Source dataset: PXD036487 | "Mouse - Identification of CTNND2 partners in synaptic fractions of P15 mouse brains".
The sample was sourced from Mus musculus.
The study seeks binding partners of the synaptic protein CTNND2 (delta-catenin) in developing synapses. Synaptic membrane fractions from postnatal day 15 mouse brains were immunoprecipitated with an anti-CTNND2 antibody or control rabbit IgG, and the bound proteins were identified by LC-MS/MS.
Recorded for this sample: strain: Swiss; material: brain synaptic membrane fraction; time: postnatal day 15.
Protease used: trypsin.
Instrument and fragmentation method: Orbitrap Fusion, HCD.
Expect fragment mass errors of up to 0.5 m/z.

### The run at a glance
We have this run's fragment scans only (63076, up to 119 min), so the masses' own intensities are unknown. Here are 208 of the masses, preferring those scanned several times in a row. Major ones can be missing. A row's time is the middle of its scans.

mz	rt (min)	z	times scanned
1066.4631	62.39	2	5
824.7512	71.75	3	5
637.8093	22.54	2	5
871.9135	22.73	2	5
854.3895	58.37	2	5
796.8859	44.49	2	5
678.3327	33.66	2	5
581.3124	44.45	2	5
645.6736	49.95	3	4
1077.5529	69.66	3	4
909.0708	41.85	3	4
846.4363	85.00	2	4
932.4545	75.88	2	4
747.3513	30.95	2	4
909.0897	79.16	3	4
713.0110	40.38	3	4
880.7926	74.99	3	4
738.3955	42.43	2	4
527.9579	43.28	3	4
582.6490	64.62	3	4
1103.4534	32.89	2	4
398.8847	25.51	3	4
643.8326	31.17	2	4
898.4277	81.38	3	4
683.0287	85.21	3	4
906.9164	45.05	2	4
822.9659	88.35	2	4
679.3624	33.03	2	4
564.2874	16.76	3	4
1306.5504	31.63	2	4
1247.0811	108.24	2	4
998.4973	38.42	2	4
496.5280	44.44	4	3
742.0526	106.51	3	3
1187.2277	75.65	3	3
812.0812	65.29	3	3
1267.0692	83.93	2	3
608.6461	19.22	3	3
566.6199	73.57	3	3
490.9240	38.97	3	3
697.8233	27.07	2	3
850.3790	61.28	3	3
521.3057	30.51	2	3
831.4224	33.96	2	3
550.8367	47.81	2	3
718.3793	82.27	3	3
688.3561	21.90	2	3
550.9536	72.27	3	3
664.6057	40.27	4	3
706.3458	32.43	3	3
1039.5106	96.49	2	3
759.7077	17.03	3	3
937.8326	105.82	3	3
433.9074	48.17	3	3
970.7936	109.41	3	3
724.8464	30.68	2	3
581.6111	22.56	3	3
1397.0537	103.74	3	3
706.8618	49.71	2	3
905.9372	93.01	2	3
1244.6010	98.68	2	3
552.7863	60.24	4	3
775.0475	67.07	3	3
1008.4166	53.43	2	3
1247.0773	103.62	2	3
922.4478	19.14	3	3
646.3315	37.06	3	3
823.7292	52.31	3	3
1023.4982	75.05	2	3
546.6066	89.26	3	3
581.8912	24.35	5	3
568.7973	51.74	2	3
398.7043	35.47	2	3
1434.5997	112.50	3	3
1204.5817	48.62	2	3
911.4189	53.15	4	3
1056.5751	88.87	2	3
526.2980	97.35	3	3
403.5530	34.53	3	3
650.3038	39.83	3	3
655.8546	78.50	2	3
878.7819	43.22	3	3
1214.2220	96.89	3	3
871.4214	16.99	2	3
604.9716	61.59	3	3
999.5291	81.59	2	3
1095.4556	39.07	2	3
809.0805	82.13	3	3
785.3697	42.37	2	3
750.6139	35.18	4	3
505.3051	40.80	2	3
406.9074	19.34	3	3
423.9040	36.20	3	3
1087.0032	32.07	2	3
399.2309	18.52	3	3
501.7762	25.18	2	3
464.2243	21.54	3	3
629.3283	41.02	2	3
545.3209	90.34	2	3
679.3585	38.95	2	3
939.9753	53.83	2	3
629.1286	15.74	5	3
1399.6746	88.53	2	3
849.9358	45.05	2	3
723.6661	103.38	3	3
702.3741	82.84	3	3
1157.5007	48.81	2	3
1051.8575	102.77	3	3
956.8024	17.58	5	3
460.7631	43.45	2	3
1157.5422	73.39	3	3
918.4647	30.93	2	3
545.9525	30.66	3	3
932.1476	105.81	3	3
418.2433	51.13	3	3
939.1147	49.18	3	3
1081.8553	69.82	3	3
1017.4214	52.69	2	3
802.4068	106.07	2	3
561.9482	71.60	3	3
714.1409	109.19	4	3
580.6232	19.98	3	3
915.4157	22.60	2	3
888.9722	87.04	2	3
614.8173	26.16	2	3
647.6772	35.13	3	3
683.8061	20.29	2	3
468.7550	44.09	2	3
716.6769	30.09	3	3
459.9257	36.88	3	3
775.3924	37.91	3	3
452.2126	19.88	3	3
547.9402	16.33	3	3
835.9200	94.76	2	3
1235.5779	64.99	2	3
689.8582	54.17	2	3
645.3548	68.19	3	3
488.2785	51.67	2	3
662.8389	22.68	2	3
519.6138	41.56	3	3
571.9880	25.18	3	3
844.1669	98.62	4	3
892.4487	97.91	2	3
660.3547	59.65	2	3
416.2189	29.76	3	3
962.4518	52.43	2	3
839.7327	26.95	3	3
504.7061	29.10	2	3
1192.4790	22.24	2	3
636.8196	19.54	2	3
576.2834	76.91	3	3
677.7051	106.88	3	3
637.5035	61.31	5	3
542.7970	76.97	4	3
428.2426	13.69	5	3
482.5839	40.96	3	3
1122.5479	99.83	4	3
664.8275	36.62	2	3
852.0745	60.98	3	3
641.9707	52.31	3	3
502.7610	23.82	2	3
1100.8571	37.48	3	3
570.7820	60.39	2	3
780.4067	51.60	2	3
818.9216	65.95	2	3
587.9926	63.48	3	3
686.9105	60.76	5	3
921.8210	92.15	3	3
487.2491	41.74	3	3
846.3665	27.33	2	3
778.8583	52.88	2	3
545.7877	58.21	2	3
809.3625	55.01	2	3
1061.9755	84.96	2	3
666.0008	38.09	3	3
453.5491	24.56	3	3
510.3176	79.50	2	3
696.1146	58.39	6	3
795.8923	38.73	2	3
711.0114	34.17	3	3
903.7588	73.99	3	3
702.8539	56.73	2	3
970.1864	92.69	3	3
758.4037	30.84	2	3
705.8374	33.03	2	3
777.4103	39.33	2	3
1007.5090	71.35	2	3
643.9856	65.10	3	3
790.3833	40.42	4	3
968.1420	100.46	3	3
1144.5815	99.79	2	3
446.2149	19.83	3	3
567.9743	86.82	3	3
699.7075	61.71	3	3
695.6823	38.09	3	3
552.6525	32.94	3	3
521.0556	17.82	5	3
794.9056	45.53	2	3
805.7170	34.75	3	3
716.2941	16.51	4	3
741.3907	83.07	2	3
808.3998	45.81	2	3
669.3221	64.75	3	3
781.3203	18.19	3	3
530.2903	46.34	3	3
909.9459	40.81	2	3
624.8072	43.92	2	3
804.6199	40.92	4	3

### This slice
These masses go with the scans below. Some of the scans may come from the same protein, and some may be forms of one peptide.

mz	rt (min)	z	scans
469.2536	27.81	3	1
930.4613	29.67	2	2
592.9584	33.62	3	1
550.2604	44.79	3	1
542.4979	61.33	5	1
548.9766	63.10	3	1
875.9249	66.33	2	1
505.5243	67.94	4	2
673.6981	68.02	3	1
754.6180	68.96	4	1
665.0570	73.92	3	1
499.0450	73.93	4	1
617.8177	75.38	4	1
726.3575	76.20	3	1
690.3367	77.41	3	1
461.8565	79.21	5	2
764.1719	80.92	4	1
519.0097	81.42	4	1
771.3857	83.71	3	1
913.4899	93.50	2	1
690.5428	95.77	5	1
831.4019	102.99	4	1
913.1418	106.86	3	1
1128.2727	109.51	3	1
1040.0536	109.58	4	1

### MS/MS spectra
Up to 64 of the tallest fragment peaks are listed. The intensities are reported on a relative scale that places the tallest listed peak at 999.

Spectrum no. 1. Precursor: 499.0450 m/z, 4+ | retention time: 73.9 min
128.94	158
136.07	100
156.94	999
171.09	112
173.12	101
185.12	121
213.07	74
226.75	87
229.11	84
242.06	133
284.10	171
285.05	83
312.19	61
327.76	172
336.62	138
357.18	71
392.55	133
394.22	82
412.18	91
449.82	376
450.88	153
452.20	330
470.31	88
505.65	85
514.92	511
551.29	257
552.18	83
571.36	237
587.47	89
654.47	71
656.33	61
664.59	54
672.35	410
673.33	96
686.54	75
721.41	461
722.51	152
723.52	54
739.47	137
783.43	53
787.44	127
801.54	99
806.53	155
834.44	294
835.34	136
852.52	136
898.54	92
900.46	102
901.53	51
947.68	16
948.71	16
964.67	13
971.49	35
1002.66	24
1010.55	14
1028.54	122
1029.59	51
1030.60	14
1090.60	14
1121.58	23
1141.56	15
Proposed peptide: EAIRVLGLLGALDPYKHK
Match probability: 99%
Annotated peaks: 136.07 [imm Y], 173.12 [a2], 284.10 [y2], 336.62 [y5++], 394.22 [y3-H2O or y6++], 412.18 [y3], 452.20 [b4-H2O], 470.31 [b4], 514.92 [y9++], 551.29 [b5-H2O], 552.18 [b5-H2O isotope], 571.36 [y10++], 656.33 [y12++], 672.35 [y5], 673.33 [y5 isotope], 721.41 [b7-H2O], 722.51 [b7-H2O isotope], 739.47 [b7], 787.44 [y6], 834.44 [b8-H2O], 835.34 [b8-H2O isotope], 852.52 [b8], 900.46 [y7], 901.53 [y7 isotope], 971.49 [y8], 1028.54 [y9], 1029.59 [y9 isotope], 1141.56 [y10]

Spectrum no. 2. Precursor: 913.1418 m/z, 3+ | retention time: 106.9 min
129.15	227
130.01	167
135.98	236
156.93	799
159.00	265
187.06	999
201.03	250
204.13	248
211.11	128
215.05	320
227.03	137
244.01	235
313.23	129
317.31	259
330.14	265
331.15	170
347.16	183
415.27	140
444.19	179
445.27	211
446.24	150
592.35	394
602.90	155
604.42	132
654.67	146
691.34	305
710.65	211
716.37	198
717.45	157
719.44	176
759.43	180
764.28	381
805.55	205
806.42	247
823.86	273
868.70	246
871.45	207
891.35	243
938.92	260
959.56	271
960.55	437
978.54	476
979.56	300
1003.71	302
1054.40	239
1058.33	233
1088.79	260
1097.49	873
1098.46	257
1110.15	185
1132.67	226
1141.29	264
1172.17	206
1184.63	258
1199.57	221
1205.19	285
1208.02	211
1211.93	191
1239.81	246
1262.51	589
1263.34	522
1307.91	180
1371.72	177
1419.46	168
Proposed peptide: TLDQSPELRSTAMDTLSSLVFQLGK
Match probability: 99%
Annotated peaks: 129.15 [y1-H2O], 187.06 [a2 or y2-NH3], 204.13 [y2], 215.05 [b2], 317.31 [y3], 330.14 [b3], 445.27 [y4], 592.35 [y5], 654.67 [y12++], 691.34 [y6], 764.28 [b14-H2O++], 806.42 [y15++], 823.86 [b15++], 871.45 [b16-H2O++], 960.55 [y9-H2O], 978.54 [y9], 979.56 [y9 isotope], 1097.49 [y20++], 1262.51 [y23++]

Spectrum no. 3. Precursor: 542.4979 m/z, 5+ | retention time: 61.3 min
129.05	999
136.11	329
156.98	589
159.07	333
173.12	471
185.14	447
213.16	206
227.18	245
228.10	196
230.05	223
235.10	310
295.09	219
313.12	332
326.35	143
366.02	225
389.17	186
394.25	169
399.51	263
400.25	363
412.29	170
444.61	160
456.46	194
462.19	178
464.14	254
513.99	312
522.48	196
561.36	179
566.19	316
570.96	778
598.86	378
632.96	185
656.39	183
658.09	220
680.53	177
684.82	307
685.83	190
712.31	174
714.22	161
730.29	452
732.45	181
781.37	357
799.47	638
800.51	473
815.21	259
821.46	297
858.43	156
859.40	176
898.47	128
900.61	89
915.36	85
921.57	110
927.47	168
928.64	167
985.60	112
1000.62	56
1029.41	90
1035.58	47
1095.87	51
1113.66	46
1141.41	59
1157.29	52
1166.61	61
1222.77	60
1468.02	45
Proposed peptide: AGTTVPESIHSFIGDGLVKPEALNKK
Match probability: 99%
Annotated peaks: 129.05 [b2], 230.05 [b3], 313.12 [b4-H2O], 389.17 [y3], 400.25 [y7++], 412.29 [b5-H2O], 513.99 [y9++], 598.86 [y11++], 684.82 [y13++], 732.45 [y14-H2O++], 799.47 [y7], 815.21 [y15++], 858.43 [y16++], 927.47 [y8], 1095.87 [b22-NH3++]

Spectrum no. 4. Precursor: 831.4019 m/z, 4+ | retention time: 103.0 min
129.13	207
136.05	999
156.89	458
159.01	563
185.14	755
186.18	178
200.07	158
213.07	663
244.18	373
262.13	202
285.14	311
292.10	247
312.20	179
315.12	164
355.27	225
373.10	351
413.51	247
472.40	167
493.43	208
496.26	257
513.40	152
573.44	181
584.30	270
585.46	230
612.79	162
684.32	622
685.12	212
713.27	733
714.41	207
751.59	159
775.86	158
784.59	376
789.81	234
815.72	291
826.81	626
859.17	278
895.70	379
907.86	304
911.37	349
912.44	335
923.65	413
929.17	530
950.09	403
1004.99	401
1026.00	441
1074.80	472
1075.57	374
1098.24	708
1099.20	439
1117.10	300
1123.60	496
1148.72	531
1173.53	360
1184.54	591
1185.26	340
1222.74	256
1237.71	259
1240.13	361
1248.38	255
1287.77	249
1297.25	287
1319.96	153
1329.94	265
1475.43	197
Proposed peptide: HFGELEIQATWYEKLHEWEDALVAYDK isolated at M+2
Match probability: 95%
Annotated peaks: 573.44 [y14+++], 859.17 [y14++], 923.65 [y15++ or b15++], 1026.00 [b9], 1098.24 [y17++], 1148.72 [y18++], 1184.54 [y19++], 1248.38 [y20++]

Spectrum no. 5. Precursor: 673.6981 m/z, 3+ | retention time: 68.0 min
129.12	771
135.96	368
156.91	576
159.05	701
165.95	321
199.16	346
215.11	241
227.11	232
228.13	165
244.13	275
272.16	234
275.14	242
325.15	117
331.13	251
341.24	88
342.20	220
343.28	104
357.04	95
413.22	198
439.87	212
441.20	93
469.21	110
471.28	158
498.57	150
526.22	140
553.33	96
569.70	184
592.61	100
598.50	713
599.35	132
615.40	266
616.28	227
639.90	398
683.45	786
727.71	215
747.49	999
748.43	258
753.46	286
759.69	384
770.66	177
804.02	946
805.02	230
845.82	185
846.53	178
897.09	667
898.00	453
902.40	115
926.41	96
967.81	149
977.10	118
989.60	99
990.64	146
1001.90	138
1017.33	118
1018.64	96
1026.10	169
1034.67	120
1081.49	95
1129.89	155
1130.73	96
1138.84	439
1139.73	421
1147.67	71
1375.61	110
Proposed peptide: LLWLKSPSSEVWFDRR
Match probability: 90%
Annotated peaks: 159.05 [imm W], 199.16 [a2], 227.11 [b2], 331.13 [y2], 413.22 [b3], 439.87 [y6++], 526.22 [b4], 598.50 [y14+++], 639.90 [y10++], 683.45 [y11++], 747.49 [y12++], 804.02 [y13++], 897.09 [y14++]

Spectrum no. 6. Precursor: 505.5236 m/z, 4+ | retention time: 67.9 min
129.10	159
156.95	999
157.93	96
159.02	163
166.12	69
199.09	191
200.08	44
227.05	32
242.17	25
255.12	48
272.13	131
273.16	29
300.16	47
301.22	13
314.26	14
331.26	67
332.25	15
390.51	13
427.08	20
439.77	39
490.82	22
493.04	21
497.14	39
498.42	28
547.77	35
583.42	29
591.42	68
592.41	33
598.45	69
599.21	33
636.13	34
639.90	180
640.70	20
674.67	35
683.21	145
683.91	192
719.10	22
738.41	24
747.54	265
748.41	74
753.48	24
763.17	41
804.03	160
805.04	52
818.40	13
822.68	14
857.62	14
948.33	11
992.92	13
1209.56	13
The same neutral mass as scan 5, in a different charge state and at about the same time. Shared peaks include scan 5's b2, y2, y6++, y10++, y11++, y12++, y13++ and y14+++.
Proposed peptide: LLWLKSPSSEVWFDRR
Match probability: 99%
Annotated peaks: 156.95 [y1-H2O], 159.02 [imm W], 166.12 [y2++], 199.09 [a2], 227.05 [b2], 331.26 [y2], 427.08 [y10+++], 439.77 [y6++], 547.77 [y8++], 591.42 [y9++], 598.45 [y14+++], 639.90 [y10++], 683.21 [y11++], 738.41 [y12-H2O++], 747.54 [y12++], 804.03 [y13++]

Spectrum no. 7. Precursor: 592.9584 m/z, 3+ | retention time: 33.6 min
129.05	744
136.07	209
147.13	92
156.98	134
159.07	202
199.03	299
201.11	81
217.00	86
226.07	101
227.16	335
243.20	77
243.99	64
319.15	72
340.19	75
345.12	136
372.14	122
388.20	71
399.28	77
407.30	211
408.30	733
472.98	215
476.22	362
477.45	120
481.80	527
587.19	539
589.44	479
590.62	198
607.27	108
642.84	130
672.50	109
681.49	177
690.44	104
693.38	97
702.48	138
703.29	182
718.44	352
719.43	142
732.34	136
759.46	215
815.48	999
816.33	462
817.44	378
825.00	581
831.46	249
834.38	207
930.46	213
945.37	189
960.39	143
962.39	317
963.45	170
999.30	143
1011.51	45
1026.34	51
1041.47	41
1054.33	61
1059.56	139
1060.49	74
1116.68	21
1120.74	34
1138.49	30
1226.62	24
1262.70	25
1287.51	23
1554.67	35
Proposed peptide: KMDTNKEDPELMLGR
Match probability: 99%
Annotated peaks: 243.20 [b2-NH3], 345.12 [y3], 399.28 [y7-H2O++], 408.30 [y7++], 472.98 [b8-H2O++], 476.22 [y4 or b4], 481.80 [b8++], 587.19 [parent-H2O+++], 589.44 [y5], 590.62 [y5 isotope], 690.44 [a6], 718.44 [y6], 719.43 [y6 isotope], 759.46 [y13++], 815.48 [y7], 816.33 [y7 isotope], 825.00 [y14++], 930.46 [y8], 962.39 [b8], 963.45 [b8 isotope], 1059.56 [y9 or b9]

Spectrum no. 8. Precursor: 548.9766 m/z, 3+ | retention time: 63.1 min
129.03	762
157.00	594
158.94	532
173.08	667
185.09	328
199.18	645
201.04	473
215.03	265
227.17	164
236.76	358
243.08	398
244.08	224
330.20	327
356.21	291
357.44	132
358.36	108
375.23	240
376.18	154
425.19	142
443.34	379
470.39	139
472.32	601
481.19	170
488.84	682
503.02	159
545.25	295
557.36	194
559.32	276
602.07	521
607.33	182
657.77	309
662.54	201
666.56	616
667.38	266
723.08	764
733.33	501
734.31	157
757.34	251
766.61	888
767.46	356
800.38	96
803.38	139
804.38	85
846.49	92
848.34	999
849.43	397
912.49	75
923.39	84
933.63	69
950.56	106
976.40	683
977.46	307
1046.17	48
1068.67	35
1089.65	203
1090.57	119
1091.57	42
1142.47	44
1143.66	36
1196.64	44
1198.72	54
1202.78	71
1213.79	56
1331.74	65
Proposed peptide: LSLELLKDSSSPSLR
Match probability: 99%
Annotated peaks: 157.00 [y1-H2O], 173.08 [a2], 201.04 [b2], 236.76 [y4++], 375.23 [y3], 425.19 [b4-H2O or y8++], 443.34 [b4], 472.32 [y4], 488.84 [y9++], 545.25 [y10++], 559.32 [y5], 602.07 [y11++], 666.56 [y12++], 723.08 [y13++], 733.33 [y7], 734.31 [y7 isotope], 757.34 [y14-H2O++], 766.61 [y14++], 848.34 [y8], 849.43 [y8 isotope], 912.49 [b8], 976.40 [y9], 977.46 [y9 isotope], 1068.67 [b10-H2O], 1089.65 [y10], 1090.57 [y10 isotope], 1202.78 [y11], 1331.74 [y12]

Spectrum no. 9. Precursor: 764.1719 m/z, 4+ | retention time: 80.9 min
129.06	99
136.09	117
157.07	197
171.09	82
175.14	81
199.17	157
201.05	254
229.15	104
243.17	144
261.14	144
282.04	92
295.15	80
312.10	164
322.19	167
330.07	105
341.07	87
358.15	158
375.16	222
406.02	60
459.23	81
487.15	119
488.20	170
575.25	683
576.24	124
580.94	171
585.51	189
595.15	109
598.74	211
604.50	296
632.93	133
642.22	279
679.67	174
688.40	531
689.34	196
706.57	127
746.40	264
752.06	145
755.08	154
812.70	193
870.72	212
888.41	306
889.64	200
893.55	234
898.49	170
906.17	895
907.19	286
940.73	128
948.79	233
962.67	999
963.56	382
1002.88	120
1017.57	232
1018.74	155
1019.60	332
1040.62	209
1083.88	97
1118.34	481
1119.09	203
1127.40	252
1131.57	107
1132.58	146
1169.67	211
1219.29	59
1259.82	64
Proposed peptide: ALHYKELEFQKGPTPAILESLISINNK
Match probability: 99%
Annotated peaks: 129.06 [y1-H2O], 136.09 [imm Y], 157.07 [a2], 243.17 [b4++ or y2-H2O], 261.14 [y2], 322.19 [b3], 358.15 [y3-NH3], 375.16 [y3], 488.20 [y4], 575.25 [y5], 576.24 [y5 isotope], 580.94 [b15+++], 688.40 [y6], 689.34 [y6 isotope], 706.57 [y13++], 870.72 [b15++], 888.41 [y8], 898.49 [y17++], 906.17 [b16++], 962.67 [b17++], 1017.57 [y9], 1018.74 [y9 isotope], 1083.88 [b19++], 1118.34 [b20-H2O++], 1127.40 [b20++], 1131.57 [b9], 1259.82 [b10]

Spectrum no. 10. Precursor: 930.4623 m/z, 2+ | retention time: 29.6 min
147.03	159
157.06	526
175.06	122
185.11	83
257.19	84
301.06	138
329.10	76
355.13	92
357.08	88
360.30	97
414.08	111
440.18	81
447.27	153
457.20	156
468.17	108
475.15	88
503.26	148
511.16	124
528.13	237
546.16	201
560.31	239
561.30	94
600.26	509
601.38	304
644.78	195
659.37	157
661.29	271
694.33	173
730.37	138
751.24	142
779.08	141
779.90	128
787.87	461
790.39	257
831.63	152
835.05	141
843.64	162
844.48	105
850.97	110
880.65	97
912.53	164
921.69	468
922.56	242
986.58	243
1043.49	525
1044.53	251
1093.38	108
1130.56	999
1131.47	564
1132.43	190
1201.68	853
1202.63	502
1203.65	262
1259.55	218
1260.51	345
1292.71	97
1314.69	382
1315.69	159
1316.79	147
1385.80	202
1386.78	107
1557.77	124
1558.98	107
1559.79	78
Proposed peptide: SSQGDALASGPVETGPMKK
Match probability: 99%
Annotated peaks: 147.03 [a2 or y1], 157.06 [b2-H2O], 175.06 [b2], 257.19 [y2-H2O], 457.20 [b5-H2O], 475.15 [b5], 503.26 [y4], 528.13 [b6-H2O], 546.16 [b6], 560.31 [y5], 561.30 [y5 isotope], 659.37 [b7], 661.29 [y6], 730.37 [b8], 790.39 [y7], 843.64 [y17++], 921.69 [parent-H2O++], 986.58 [y9], 1043.49 [y10], 1044.53 [y10 isotope], 1130.56 [y11], 1131.47 [y11 isotope], 1201.68 [y12], 1202.63 [y12 isotope], 1314.69 [y13], 1315.69 [y13 isotope], 1385.80 [y14], 1386.78 [y14 isotope], 1557.77 [y16]

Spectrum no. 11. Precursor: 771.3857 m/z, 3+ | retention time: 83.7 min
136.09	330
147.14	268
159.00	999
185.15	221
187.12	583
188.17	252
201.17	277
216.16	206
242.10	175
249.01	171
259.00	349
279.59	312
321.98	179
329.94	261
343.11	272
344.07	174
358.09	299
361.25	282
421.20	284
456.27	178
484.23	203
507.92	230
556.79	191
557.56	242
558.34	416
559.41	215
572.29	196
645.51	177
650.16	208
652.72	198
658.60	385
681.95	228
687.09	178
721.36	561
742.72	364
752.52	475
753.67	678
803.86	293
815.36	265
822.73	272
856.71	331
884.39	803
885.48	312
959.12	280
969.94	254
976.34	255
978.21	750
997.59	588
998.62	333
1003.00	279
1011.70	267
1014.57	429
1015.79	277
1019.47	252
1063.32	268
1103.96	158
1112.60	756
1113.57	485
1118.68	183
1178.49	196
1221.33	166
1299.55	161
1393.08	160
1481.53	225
Proposed peptide: SGNVKDLTQAWDLYYHVFR
Match probability: 99%
Annotated peaks: 136.09 [imm Y], 159.00 [imm W], 242.10 [b3-NH3], 259.00 [b3], 279.59 [y4++], 321.98 [y2], 358.09 [b4], 361.25 [y5++], 421.20 [y3], 507.92 [b10++], 556.79 [y8++], 558.34 [y4], 658.60 [b12++], 721.36 [y5], 742.72 [y18+++], 815.36 [b8], 856.71 [y13++], 884.39 [y6], 885.48 [y6 isotope], 978.21 [y15++], 997.59 [y7], 998.62 [y7 isotope], 1014.57 [b10], 1112.60 [y8], 1113.57 [y8 isotope]

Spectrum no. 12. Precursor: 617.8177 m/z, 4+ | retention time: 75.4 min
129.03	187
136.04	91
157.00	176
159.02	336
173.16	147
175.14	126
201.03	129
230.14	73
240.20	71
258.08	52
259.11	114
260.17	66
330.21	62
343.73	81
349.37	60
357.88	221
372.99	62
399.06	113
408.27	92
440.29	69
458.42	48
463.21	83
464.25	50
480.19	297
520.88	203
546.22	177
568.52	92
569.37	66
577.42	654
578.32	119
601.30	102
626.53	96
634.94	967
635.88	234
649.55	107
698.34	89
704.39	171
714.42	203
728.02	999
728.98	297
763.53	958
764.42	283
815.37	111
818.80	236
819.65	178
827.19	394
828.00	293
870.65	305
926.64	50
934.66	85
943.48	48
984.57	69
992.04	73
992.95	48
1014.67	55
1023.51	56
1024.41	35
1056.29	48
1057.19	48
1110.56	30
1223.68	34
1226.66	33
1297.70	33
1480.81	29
Compared with scan 11, this peptide measures about 156.11 Da heavier. Shared peaks include scan 11's b3, b8 and b10. Moved by the same mass, divided by the ion's charge: scan 11's y3 to 577.42 (y4 here), y8++ to 634.94 (y9++ here), y13++ to 934.66 (y14++ here), y15++ to 1056.29 (y16++ here).
Proposed peptide: SGNVKDLTQAWDLYYHVFRR
Match probability: 99%
Annotated peaks: 136.04 [imm Y], 159.02 [imm W], 175.14 [y1], 259.11 [b3], 330.21 [a4], 357.88 [b7++ or y5++], 408.27 [b8++], 520.88 [y7++], 577.42 [y4], 578.32 [y4 isotope], 601.30 [b6], 634.94 [y9++], 649.55 [b12-H2O++], 704.39 [y16+++], 714.42 [y5 or b7], 728.02 [y10++], 763.53 [y11++], 815.37 [b8], 827.19 [y12++], 934.66 [y14++], 943.48 [b9], 992.04 [y15++], 1014.67 [b10], 1023.51 [y7-NH3], 1024.41 [y7-NH3 isotope], 1056.29 [y16++], 1297.70 [b12-H2O]

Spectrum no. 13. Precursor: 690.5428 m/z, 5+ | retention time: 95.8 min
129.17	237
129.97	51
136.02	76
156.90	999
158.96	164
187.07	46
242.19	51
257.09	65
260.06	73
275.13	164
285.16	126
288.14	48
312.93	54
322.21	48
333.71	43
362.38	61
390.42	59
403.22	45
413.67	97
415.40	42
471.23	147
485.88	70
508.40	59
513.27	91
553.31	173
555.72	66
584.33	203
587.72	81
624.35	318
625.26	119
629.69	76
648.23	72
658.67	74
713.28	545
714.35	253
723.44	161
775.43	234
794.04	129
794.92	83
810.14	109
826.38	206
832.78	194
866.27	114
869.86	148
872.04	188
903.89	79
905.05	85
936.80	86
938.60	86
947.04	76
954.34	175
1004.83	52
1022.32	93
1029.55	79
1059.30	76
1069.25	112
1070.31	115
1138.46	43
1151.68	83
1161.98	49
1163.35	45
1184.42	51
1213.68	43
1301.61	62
Proposed peptide: HFGELEIQATWYEKLHEWEDALVAYDKK
Match probability: 99%
Annotated peaks: 136.02 [imm Y], 158.96 [imm W], 275.13 [y2], 285.16 [b2], 312.93 [y5++], 362.38 [y6++], 413.67 [b7++], 471.23 [b4], 513.27 [b9++], 553.31 [y4], 584.33 [b5], 624.35 [y5], 625.26 [y5 isotope], 713.28 [b6 or y17+++], 723.44 [y6], 775.43 [y18+++], 826.38 [b7], 832.78 [y20+++], 872.04 [b21+++], 954.34 [b8], 1069.25 [y17++], 1151.68 [y10], 1161.98 [y18++]

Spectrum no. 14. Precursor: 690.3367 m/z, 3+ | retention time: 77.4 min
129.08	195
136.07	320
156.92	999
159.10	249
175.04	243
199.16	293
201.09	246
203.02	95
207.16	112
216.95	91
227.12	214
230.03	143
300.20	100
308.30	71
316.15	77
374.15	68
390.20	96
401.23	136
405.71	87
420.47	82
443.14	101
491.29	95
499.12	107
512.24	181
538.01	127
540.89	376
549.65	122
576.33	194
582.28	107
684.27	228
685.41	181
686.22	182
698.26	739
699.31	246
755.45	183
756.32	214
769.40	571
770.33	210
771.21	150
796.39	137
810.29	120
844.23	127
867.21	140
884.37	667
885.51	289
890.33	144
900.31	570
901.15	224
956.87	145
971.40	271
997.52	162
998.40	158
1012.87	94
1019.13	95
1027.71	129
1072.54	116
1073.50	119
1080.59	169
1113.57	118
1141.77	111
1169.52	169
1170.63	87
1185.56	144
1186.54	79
Proposed peptide: ARDLLDAELTAMAGESYSR
Match probability: 99%
Annotated peaks: 136.07 [imm Y], 156.92 [y1-H2O], 175.04 [y1], 499.12 [b9++], 512.24 [y4], 540.89 [b10-H2O++], 549.65 [b10++], 576.33 [b11-H2O++], 684.27 [b6], 686.22 [b13++], 698.26 [y6], 699.31 [y6 isotope], 755.45 [b7], 769.40 [y7], 770.33 [y7 isotope], 884.37 [b8], 885.51 [b8 isotope], 900.31 [y8], 901.15 [y8 isotope], 971.40 [y9], 997.52 [b9], 1072.54 [y10], 1169.52 [b11], 1170.63 [b11 isotope], 1185.56 [y11], 1186.54 [y11 isotope]

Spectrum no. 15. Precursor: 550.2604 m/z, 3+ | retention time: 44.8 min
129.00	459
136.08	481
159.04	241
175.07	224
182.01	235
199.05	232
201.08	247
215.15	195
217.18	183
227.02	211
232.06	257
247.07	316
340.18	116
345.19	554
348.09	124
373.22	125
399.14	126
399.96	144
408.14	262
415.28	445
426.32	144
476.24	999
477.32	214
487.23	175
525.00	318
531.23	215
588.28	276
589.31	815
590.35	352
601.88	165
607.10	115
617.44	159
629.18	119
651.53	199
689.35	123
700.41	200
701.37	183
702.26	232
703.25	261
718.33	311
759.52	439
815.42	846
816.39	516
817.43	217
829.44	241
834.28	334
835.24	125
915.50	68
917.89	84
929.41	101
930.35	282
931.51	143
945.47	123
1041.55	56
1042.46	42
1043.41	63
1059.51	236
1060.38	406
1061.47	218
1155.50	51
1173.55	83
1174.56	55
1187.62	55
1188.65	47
Relative to scan 7, this peptide measures about 128.09 Da lighter. Shared peaks include that scan's y3, y5, y6, y7, y7++, y8 and y13++. Shifted by that mass: scan 7's b8 to 834.28 (b7 here).
Proposed peptide: MDTNKEDPELMLGR
Match probability: 99%
Annotated peaks: 175.07 [y1], 215.15 [y2-NH3], 232.06 [y2], 247.07 [b2], 345.19 [y3], 348.09 [b3], 399.14 [y7-H2O++], 408.14 [y7++], 476.24 [y4], 477.32 [y4 isotope], 589.31 [y5], 590.35 [y5 isotope], 651.53 [y11++], 700.41 [b12-H2O++ or y6-H2O], 702.26 [b6-NH3 or y12++], 718.33 [y6], 759.52 [y13++], 815.42 [y7], 816.39 [y7 isotope], 834.28 [b7], 835.24 [b7 isotope], 930.35 [y8], 931.51 [y8 isotope], 1041.55 [y9-H2O], 1043.41 [b9-NH3], 1059.51 [y9], 1060.38 [b9], 1061.47 [b9 isotope], 1155.50 [b10-H2O], 1173.55 [b10], 1174.56 [b10 isotope], 1187.62 [y10], 1188.65 [y10 isotope]

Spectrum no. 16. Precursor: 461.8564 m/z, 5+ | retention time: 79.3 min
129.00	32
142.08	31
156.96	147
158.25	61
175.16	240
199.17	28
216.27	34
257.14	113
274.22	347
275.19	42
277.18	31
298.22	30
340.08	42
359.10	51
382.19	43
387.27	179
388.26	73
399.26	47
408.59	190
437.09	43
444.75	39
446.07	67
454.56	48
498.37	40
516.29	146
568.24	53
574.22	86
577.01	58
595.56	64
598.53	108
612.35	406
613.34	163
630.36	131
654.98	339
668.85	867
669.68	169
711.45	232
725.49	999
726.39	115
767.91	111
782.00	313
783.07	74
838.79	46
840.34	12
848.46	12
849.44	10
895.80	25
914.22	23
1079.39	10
Proposed peptide: GMNRDDRIHGALLILNELVR
Match probability: 99%
Annotated peaks: 175.16 [y1], 257.14 [y2-NH3], 274.22 [y2], 387.27 [y3], 408.59 [b11+++], 498.37 [y4-H2O], 516.29 [y4], 574.22 [b5], 577.01 [b10++], 612.35 [b11++], 630.36 [y5], 668.85 [b12++], 711.45 [b19+++], 725.49 [b13++], 782.00 [b14++]

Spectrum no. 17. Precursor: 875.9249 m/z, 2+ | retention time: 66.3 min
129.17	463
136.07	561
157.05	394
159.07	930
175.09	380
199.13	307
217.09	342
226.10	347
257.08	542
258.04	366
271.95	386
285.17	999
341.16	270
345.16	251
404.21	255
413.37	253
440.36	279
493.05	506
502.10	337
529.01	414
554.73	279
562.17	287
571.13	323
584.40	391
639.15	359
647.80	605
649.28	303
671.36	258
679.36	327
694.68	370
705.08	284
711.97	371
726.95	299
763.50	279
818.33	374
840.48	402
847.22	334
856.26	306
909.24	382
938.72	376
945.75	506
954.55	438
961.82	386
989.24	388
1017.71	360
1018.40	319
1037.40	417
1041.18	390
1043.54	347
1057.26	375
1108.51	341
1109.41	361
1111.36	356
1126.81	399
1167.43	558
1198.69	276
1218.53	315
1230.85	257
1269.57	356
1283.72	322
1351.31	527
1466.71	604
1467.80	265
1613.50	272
Against scan 13, the neutral mass is about 1697.84 Da lighter. The peaks in common include scan 13's b2, b5 and b8.
Proposed peptide: HFGELEIQATWYEK
Match probability: 98%
Annotated peaks: 129.17 [y1-H2O], 136.07 [imm Y], 159.07 [imm W], 257.08 [a2], 285.17 [b2], 584.40 [b5], 954.55 [b8], 1167.43 [y9], 1466.71 [y12], 1467.80 [y12 isotope], 1613.50 [y13]

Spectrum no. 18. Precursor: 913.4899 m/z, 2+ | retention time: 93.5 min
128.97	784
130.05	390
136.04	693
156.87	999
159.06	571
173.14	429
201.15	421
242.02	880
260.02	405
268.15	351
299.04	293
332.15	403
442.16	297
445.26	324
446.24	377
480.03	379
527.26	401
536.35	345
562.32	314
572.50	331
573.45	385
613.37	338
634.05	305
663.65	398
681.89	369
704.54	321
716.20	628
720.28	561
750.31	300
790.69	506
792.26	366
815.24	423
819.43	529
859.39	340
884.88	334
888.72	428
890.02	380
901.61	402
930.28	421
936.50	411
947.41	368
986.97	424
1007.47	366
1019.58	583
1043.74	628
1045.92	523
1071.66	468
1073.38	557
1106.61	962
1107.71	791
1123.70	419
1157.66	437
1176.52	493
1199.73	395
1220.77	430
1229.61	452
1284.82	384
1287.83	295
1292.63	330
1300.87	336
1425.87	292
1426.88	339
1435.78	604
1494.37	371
Proposed peptide: STAMDTLSSLVFQLGKK
Match probability: 99%
Annotated peaks: 260.02 [b3], 332.15 [y3], 445.26 [y4], 573.45 [y5], 720.28 [b7], 819.43 [y7], 1007.47 [b10], 1019.58 [y9], 1106.61 [y10], 1107.71 [y10 isotope], 1435.78 [y13]

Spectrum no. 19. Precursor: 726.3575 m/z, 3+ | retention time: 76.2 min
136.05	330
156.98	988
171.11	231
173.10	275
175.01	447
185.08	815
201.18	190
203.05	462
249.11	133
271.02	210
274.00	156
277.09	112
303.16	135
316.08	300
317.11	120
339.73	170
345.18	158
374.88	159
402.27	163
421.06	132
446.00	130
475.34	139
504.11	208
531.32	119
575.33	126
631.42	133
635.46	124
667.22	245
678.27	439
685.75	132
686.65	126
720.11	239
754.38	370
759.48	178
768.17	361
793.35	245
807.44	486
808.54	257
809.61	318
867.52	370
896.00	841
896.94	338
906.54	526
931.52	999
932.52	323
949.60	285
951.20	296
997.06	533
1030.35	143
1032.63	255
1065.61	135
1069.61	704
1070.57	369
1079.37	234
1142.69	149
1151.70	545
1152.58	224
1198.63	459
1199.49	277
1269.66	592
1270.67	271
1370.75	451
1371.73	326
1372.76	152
Proposed peptide: LAMAGDTFTAEYVEFEVKR
Match probability: 99%
Annotated peaks: 136.05 [imm Y], 175.01 [y1], 185.08 [b2], 303.16 [y2], 316.08 [b3], 339.73 [y5++], 402.27 [y3], 446.00 [b9-H2O++], 531.32 [y4], 635.46 [y10++], 678.27 [y5], 685.75 [b13++ or y11++], 759.48 [y12++], 807.44 [y6], 808.54 [y6 isotope], 867.52 [y14++], 896.00 [y15++], 906.54 [y7], 931.52 [y16++], 997.06 [y17++], 1032.63 [y18++], 1069.61 [y8], 1070.57 [y8 isotope], 1198.63 [y9], 1199.49 [y9 isotope], 1269.66 [y10], 1270.67 [y10 isotope], 1370.75 [y11], 1371.73 [y11 isotope]

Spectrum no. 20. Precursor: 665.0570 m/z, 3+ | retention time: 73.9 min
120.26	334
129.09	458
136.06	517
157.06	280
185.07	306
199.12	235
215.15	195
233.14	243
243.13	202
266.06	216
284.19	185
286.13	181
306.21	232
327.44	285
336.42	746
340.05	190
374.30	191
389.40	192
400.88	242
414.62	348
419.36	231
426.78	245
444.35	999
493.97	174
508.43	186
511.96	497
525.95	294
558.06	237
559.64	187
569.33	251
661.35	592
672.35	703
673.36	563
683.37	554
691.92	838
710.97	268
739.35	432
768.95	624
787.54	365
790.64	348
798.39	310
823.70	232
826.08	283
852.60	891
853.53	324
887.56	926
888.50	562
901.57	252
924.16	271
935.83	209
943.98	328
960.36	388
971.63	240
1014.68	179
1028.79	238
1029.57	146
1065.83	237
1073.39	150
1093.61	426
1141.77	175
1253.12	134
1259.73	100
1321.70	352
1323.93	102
Same neutral mass as scan 1, at another charge and at about the same time. Recurring here: scan 1's b7, b8, y2, y5, y6 and y8.
Proposed peptide: EAIRVLGLLGALDPYKHK
Match probability: 99%
Annotated peaks: 129.09 [y1-H2O], 136.06 [imm Y], 266.06 [y2-H2O], 284.19 [y2], 286.13 [a3], 426.78 [b8++], 511.96 [b10++], 569.33 [b5], 661.35 [b13++], 672.35 [y5], 739.35 [b7], 787.54 [y6], 852.60 [b8], 853.53 [b8 isotope], 924.16 [b17++], 971.63 [y8], 1093.61 [b11], 1321.70 [b13]

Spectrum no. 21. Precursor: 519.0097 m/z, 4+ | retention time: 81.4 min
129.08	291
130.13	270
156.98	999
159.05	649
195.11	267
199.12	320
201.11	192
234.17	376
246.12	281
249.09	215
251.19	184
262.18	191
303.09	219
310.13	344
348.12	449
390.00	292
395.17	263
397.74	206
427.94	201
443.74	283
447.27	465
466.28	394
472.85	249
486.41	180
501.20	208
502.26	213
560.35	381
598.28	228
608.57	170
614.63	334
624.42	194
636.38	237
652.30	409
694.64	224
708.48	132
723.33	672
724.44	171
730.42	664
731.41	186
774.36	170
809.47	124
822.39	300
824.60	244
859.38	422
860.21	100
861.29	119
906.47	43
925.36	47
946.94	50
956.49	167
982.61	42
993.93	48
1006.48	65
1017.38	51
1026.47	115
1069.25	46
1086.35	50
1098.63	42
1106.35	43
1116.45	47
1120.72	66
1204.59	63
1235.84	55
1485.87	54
Proposed peptide: AWHAWAVMNFEAVLHYK
Match probability: 99%
Annotated peaks: 129.08 [y1-H2O], 159.05 [imm W], 310.13 [y2], 395.17 [b3], 447.27 [y3], 466.28 [b4], 560.35 [y4], 652.30 [b5], 723.33 [b6], 724.44 [b6 isotope], 730.42 [y6], 731.41 [y6 isotope], 822.39 [b7], 859.38 [y7], 860.21 [y7 isotope], 1006.48 [y8], 1120.72 [y9]

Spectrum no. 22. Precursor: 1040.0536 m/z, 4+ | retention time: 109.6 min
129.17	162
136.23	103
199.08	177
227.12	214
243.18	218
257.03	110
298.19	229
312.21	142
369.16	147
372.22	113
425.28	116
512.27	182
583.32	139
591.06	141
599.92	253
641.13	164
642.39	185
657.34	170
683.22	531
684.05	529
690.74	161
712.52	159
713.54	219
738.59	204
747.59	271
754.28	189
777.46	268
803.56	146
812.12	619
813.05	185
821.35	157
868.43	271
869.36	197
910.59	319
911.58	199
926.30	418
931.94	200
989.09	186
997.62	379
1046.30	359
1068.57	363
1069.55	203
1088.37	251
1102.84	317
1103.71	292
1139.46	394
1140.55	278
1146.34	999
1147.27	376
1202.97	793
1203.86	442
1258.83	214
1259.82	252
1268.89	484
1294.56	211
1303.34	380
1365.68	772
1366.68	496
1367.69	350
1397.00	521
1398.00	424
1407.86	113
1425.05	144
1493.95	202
Proposed peptide: ELEFQKGPTPAILESLISINNKLQQPEAASGVLEYAMK
Match probability: 99%
Annotated peaks: 129.17 [y1-H2O], 136.23 [imm Y], 243.18 [b2], 257.03 [y4++], 372.22 [b3], 512.27 [y4], 599.92 [b11++], 641.13 [y5], 747.59 [y14++ or a6], 754.28 [y6], 777.46 [b14++], 821.35 [b15++], 910.59 [y8], 911.58 [y8 isotope], 931.94 [b25+++ or y17++], 989.09 [y18++], 997.62 [y9], 1046.30 [y19++], 1068.57 [y10], 1069.55 [y10 isotope], 1102.84 [y20++], 1139.46 [y11], 1140.55 [y11 isotope], 1146.34 [y21++], 1202.97 [y22++], 1268.89 [b23++ or y12], 1365.68 [y13], 1366.68 [y13 isotope], 1397.00 [b25++], 1407.86 [b13-NH3], 1425.05 [b13], 1493.95 [y14]

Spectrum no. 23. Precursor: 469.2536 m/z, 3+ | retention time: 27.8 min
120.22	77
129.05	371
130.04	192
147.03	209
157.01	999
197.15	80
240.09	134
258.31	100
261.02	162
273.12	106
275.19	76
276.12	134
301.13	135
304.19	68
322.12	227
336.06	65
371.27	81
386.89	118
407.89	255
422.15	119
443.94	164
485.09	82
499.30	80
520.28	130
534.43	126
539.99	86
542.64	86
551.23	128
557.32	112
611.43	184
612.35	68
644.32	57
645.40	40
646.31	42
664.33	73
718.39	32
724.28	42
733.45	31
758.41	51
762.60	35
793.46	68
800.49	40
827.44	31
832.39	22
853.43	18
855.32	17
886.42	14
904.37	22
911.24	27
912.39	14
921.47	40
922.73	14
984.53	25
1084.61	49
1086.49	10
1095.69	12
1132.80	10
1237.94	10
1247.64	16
Proposed peptide: ALHYKELEFQK
Match probability: 99%
Annotated peaks: 129.05 [y1-H2O], 147.03 [y1], 157.01 [a2], 275.19 [y2], 276.12 [y4++], 304.19 [b3-H2O], 322.12 [b3], 407.89 [y9+++], 422.15 [y3], 485.09 [b4], 542.64 [y8++], 551.23 [y4], 557.32 [b9-H2O++], 611.43 [y9++], 646.31 [y5-H2O], 664.33 [y5], 724.28 [b6-H2O], 793.46 [y6], 855.32 [b7], 904.37 [y7-NH3], 921.47 [y7], 984.53 [b8], 1084.61 [y8]

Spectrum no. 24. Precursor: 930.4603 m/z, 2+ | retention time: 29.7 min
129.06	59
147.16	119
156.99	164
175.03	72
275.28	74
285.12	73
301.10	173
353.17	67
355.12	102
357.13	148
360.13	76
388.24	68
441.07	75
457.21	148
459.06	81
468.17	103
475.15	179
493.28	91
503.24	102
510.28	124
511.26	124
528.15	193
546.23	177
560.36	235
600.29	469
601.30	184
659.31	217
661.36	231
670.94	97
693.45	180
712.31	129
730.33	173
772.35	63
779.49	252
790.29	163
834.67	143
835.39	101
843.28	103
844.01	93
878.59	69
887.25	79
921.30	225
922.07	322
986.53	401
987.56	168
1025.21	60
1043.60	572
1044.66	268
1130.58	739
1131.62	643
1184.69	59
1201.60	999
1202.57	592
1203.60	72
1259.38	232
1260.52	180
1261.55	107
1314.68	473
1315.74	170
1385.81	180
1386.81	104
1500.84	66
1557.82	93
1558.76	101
The same precursor as scan 10 and at about the same time. Recurring here: that scan's y7, y9, y10, y11, y12, y13, y14 and y16.
Proposed peptide: SSQGDALASGPVETGPMKK
Match probability: 99%
Annotated peaks: 129.06 [y1-H2O], 147.16 [y1], 156.99 [b2-H2O], 175.03 [b2], 275.28 [y2], 285.12 [b3-H2O], 360.13 [b4], 388.24 [y3-H2O], 457.21 [b5-H2O], 475.15 [b5], 503.24 [y4], 528.15 [b6-H2O], 546.23 [b6], 560.36 [y5], 659.31 [b7], 661.36 [y6], 693.45 [y14++], 712.31 [b8-H2O], 730.33 [b8], 772.35 [y7-H2O], 779.49 [y16++], 790.29 [y7], 834.67 [y17-H2O++], 887.25 [y18++], 921.30 [parent-H2O++], 986.53 [y9], 987.56 [y9 isotope], 1043.60 [y10], 1044.66 [y10 isotope], 1130.58 [y11], 1131.62 [y11 isotope], 1184.69 [y12-NH3], 1201.60 [y12], 1202.57 [y12 isotope], 1314.68 [y13], 1315.74 [y13 isotope], 1385.81 [y14], 1386.81 [y14 isotope], 1500.84 [y15], 1557.82 [y16], 1558.76 [y16 isotope]

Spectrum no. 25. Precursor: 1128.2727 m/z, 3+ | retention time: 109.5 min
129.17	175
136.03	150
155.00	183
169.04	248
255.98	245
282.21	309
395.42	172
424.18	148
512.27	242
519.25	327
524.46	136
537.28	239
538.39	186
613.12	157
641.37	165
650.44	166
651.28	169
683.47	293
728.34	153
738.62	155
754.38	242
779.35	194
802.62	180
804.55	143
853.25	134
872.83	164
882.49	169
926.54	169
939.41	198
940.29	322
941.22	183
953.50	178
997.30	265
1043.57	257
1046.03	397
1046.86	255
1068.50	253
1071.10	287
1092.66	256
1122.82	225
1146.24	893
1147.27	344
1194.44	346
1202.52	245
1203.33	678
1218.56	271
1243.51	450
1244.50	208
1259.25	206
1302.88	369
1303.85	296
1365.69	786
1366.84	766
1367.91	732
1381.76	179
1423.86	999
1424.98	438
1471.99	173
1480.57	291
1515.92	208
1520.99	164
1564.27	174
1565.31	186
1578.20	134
Compared with scan 22, this peptide measures about 774.39 Da lighter. Recurring here: that scan's y5, y6, y9, y10, y13, y19++, y21++ and y22++. Shifted by that mass: scan 22's b13 to 650.44 (b7 here).
Proposed peptide: GPTPAILESLISINNKLQQPEAASGVLEYAMK
Match probability: 99%
Annotated peaks: 136.03 [imm Y], 155.00 [b2], 255.98 [b3], 424.18 [b5], 512.27 [y4], 519.25 [b6-H2O], 537.28 [b6], 641.37 [y5], 650.44 [b7], 683.47 [y13++], 754.38 [y6], 779.35 [b8], 853.25 [y7], 997.30 [y9], 1043.57 [y29+++], 1046.03 [y19++], 1068.50 [y10], 1092.66 [b11], 1122.82 [b21++], 1146.24 [y21++], 1202.52 [y22++], 1259.25 [y23++], 1302.88 [y24++], 1365.69 [y13], 1366.84 [y13 isotope], 1423.86 [y26++], 1480.57 [y27++], 1515.92 [y28++], 1520.99 [b15], 1564.27 [y29++]

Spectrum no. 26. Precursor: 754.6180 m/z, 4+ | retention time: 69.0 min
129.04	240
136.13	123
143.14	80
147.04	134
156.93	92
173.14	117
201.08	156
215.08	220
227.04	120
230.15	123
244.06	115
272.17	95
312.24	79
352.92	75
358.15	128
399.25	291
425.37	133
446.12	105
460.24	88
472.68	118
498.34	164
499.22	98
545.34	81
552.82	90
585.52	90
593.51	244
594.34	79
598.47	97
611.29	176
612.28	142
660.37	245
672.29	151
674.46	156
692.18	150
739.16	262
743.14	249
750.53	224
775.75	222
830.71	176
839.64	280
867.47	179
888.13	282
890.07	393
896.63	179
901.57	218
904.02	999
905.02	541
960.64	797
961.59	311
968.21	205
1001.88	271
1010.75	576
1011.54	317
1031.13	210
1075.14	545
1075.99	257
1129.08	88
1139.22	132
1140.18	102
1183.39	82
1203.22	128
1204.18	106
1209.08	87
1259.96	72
Proposed peptide: ISSMEGERLREEMEEITQQQLVHDK
Match probability: 99%
Annotated peaks: 129.04 [y1-H2O], 147.04 [y1], 173.14 [a2], 201.08 [b2], 244.06 [y2-H2O], 399.25 [y3], 498.34 [y4 or y8++], 611.29 [y5], 674.46 [b17+++], 739.16 [y6], 839.64 [b14++], 867.47 [y7], 890.07 [b8], 904.02 [b15++], 960.64 [b16++], 968.21 [y24+++], 1001.88 [b17-H2O++], 1010.75 [b17++], 1075.14 [b18++], 1139.22 [b19++], 1203.22 [b20++], 1259.96 [b21++]

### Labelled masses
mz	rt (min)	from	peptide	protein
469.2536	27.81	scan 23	ALHYKELEFQK	Mtor
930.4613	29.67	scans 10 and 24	SSQGDALASGPVETGPMKK	Mtor
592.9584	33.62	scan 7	KMDTNKEDPELMLGR	Mtor
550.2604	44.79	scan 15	MDTNKEDPELMLGR	Mtor
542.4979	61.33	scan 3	AGTTVPESIHSFIGDGLVKPEALNKK	Mtor
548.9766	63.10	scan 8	LSLELLKDSSSPSLR	Mtor
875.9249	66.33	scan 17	HFGELEIQATWYEK	Mtor
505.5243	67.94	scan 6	LLWLKSPSSEVWFDRR	Mtor
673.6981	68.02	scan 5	LLWLKSPSSEVWFDRR	Mtor
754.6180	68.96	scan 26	ISSMEGERLREEMEEITQQQLVHDK	Mtor
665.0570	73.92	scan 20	EAIRVLGLLGALDPYKHK	Mtor
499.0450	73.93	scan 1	EAIRVLGLLGALDPYKHK	Mtor
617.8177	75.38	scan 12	SGNVKDLTQAWDLYYHVFRR	Mtor
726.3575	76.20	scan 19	LAMAGDTFTAEYVEFEVKR	Mtor
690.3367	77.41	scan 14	ARDLLDAELTAMAGESYSR	Mtor
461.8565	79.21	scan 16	GMNRDDRIHGALLILNELVR	Mtor
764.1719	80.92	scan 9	ALHYKELEFQKGPTPAILESLISINNK	Mtor
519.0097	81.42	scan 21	AWHAWAVMNFEAVLHYK	Mtor
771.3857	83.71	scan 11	SGNVKDLTQAWDLYYHVFR	Mtor
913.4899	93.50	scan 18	STAMDTLSSLVFQLGKK	Mtor
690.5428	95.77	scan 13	HFGELEIQATWYEKLHEWEDALVAYDKK	Mtor
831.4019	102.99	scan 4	HFGELEIQATWYEKLHEWEDALVAYDK isolated at M+2	Mtor
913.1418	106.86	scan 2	TLDQSPELRSTAMDTLSSLVFQLGK	Mtor
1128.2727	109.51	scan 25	GPTPAILESLISINNKLQQPEAASGVLEYAMK	Mtor
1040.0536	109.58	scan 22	ELEFQKGPTPAILESLISINNKLQQPEAASGVLEYAMK	Mtor

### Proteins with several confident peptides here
- Scans 1, 2, 3, 4, 5, 6, 7, 8, 9, 10, 11, 12, 13, 14, 15, 16, 17, 18, 19, 20, 21, 22, 23, 24, 25 and 26: 23 peptides of Serine/threonine-protein kinase mTOR (Mtor, Q9JLN9). These scans cover residues 133-151, 254-298, 883-900, 1162-1187, 1239-1257, 1287-1301, 1396-1480, 1567-1585, 1789-1805, 2091-2110, 2302-2317 and 2471-2496 of its 2549 residues.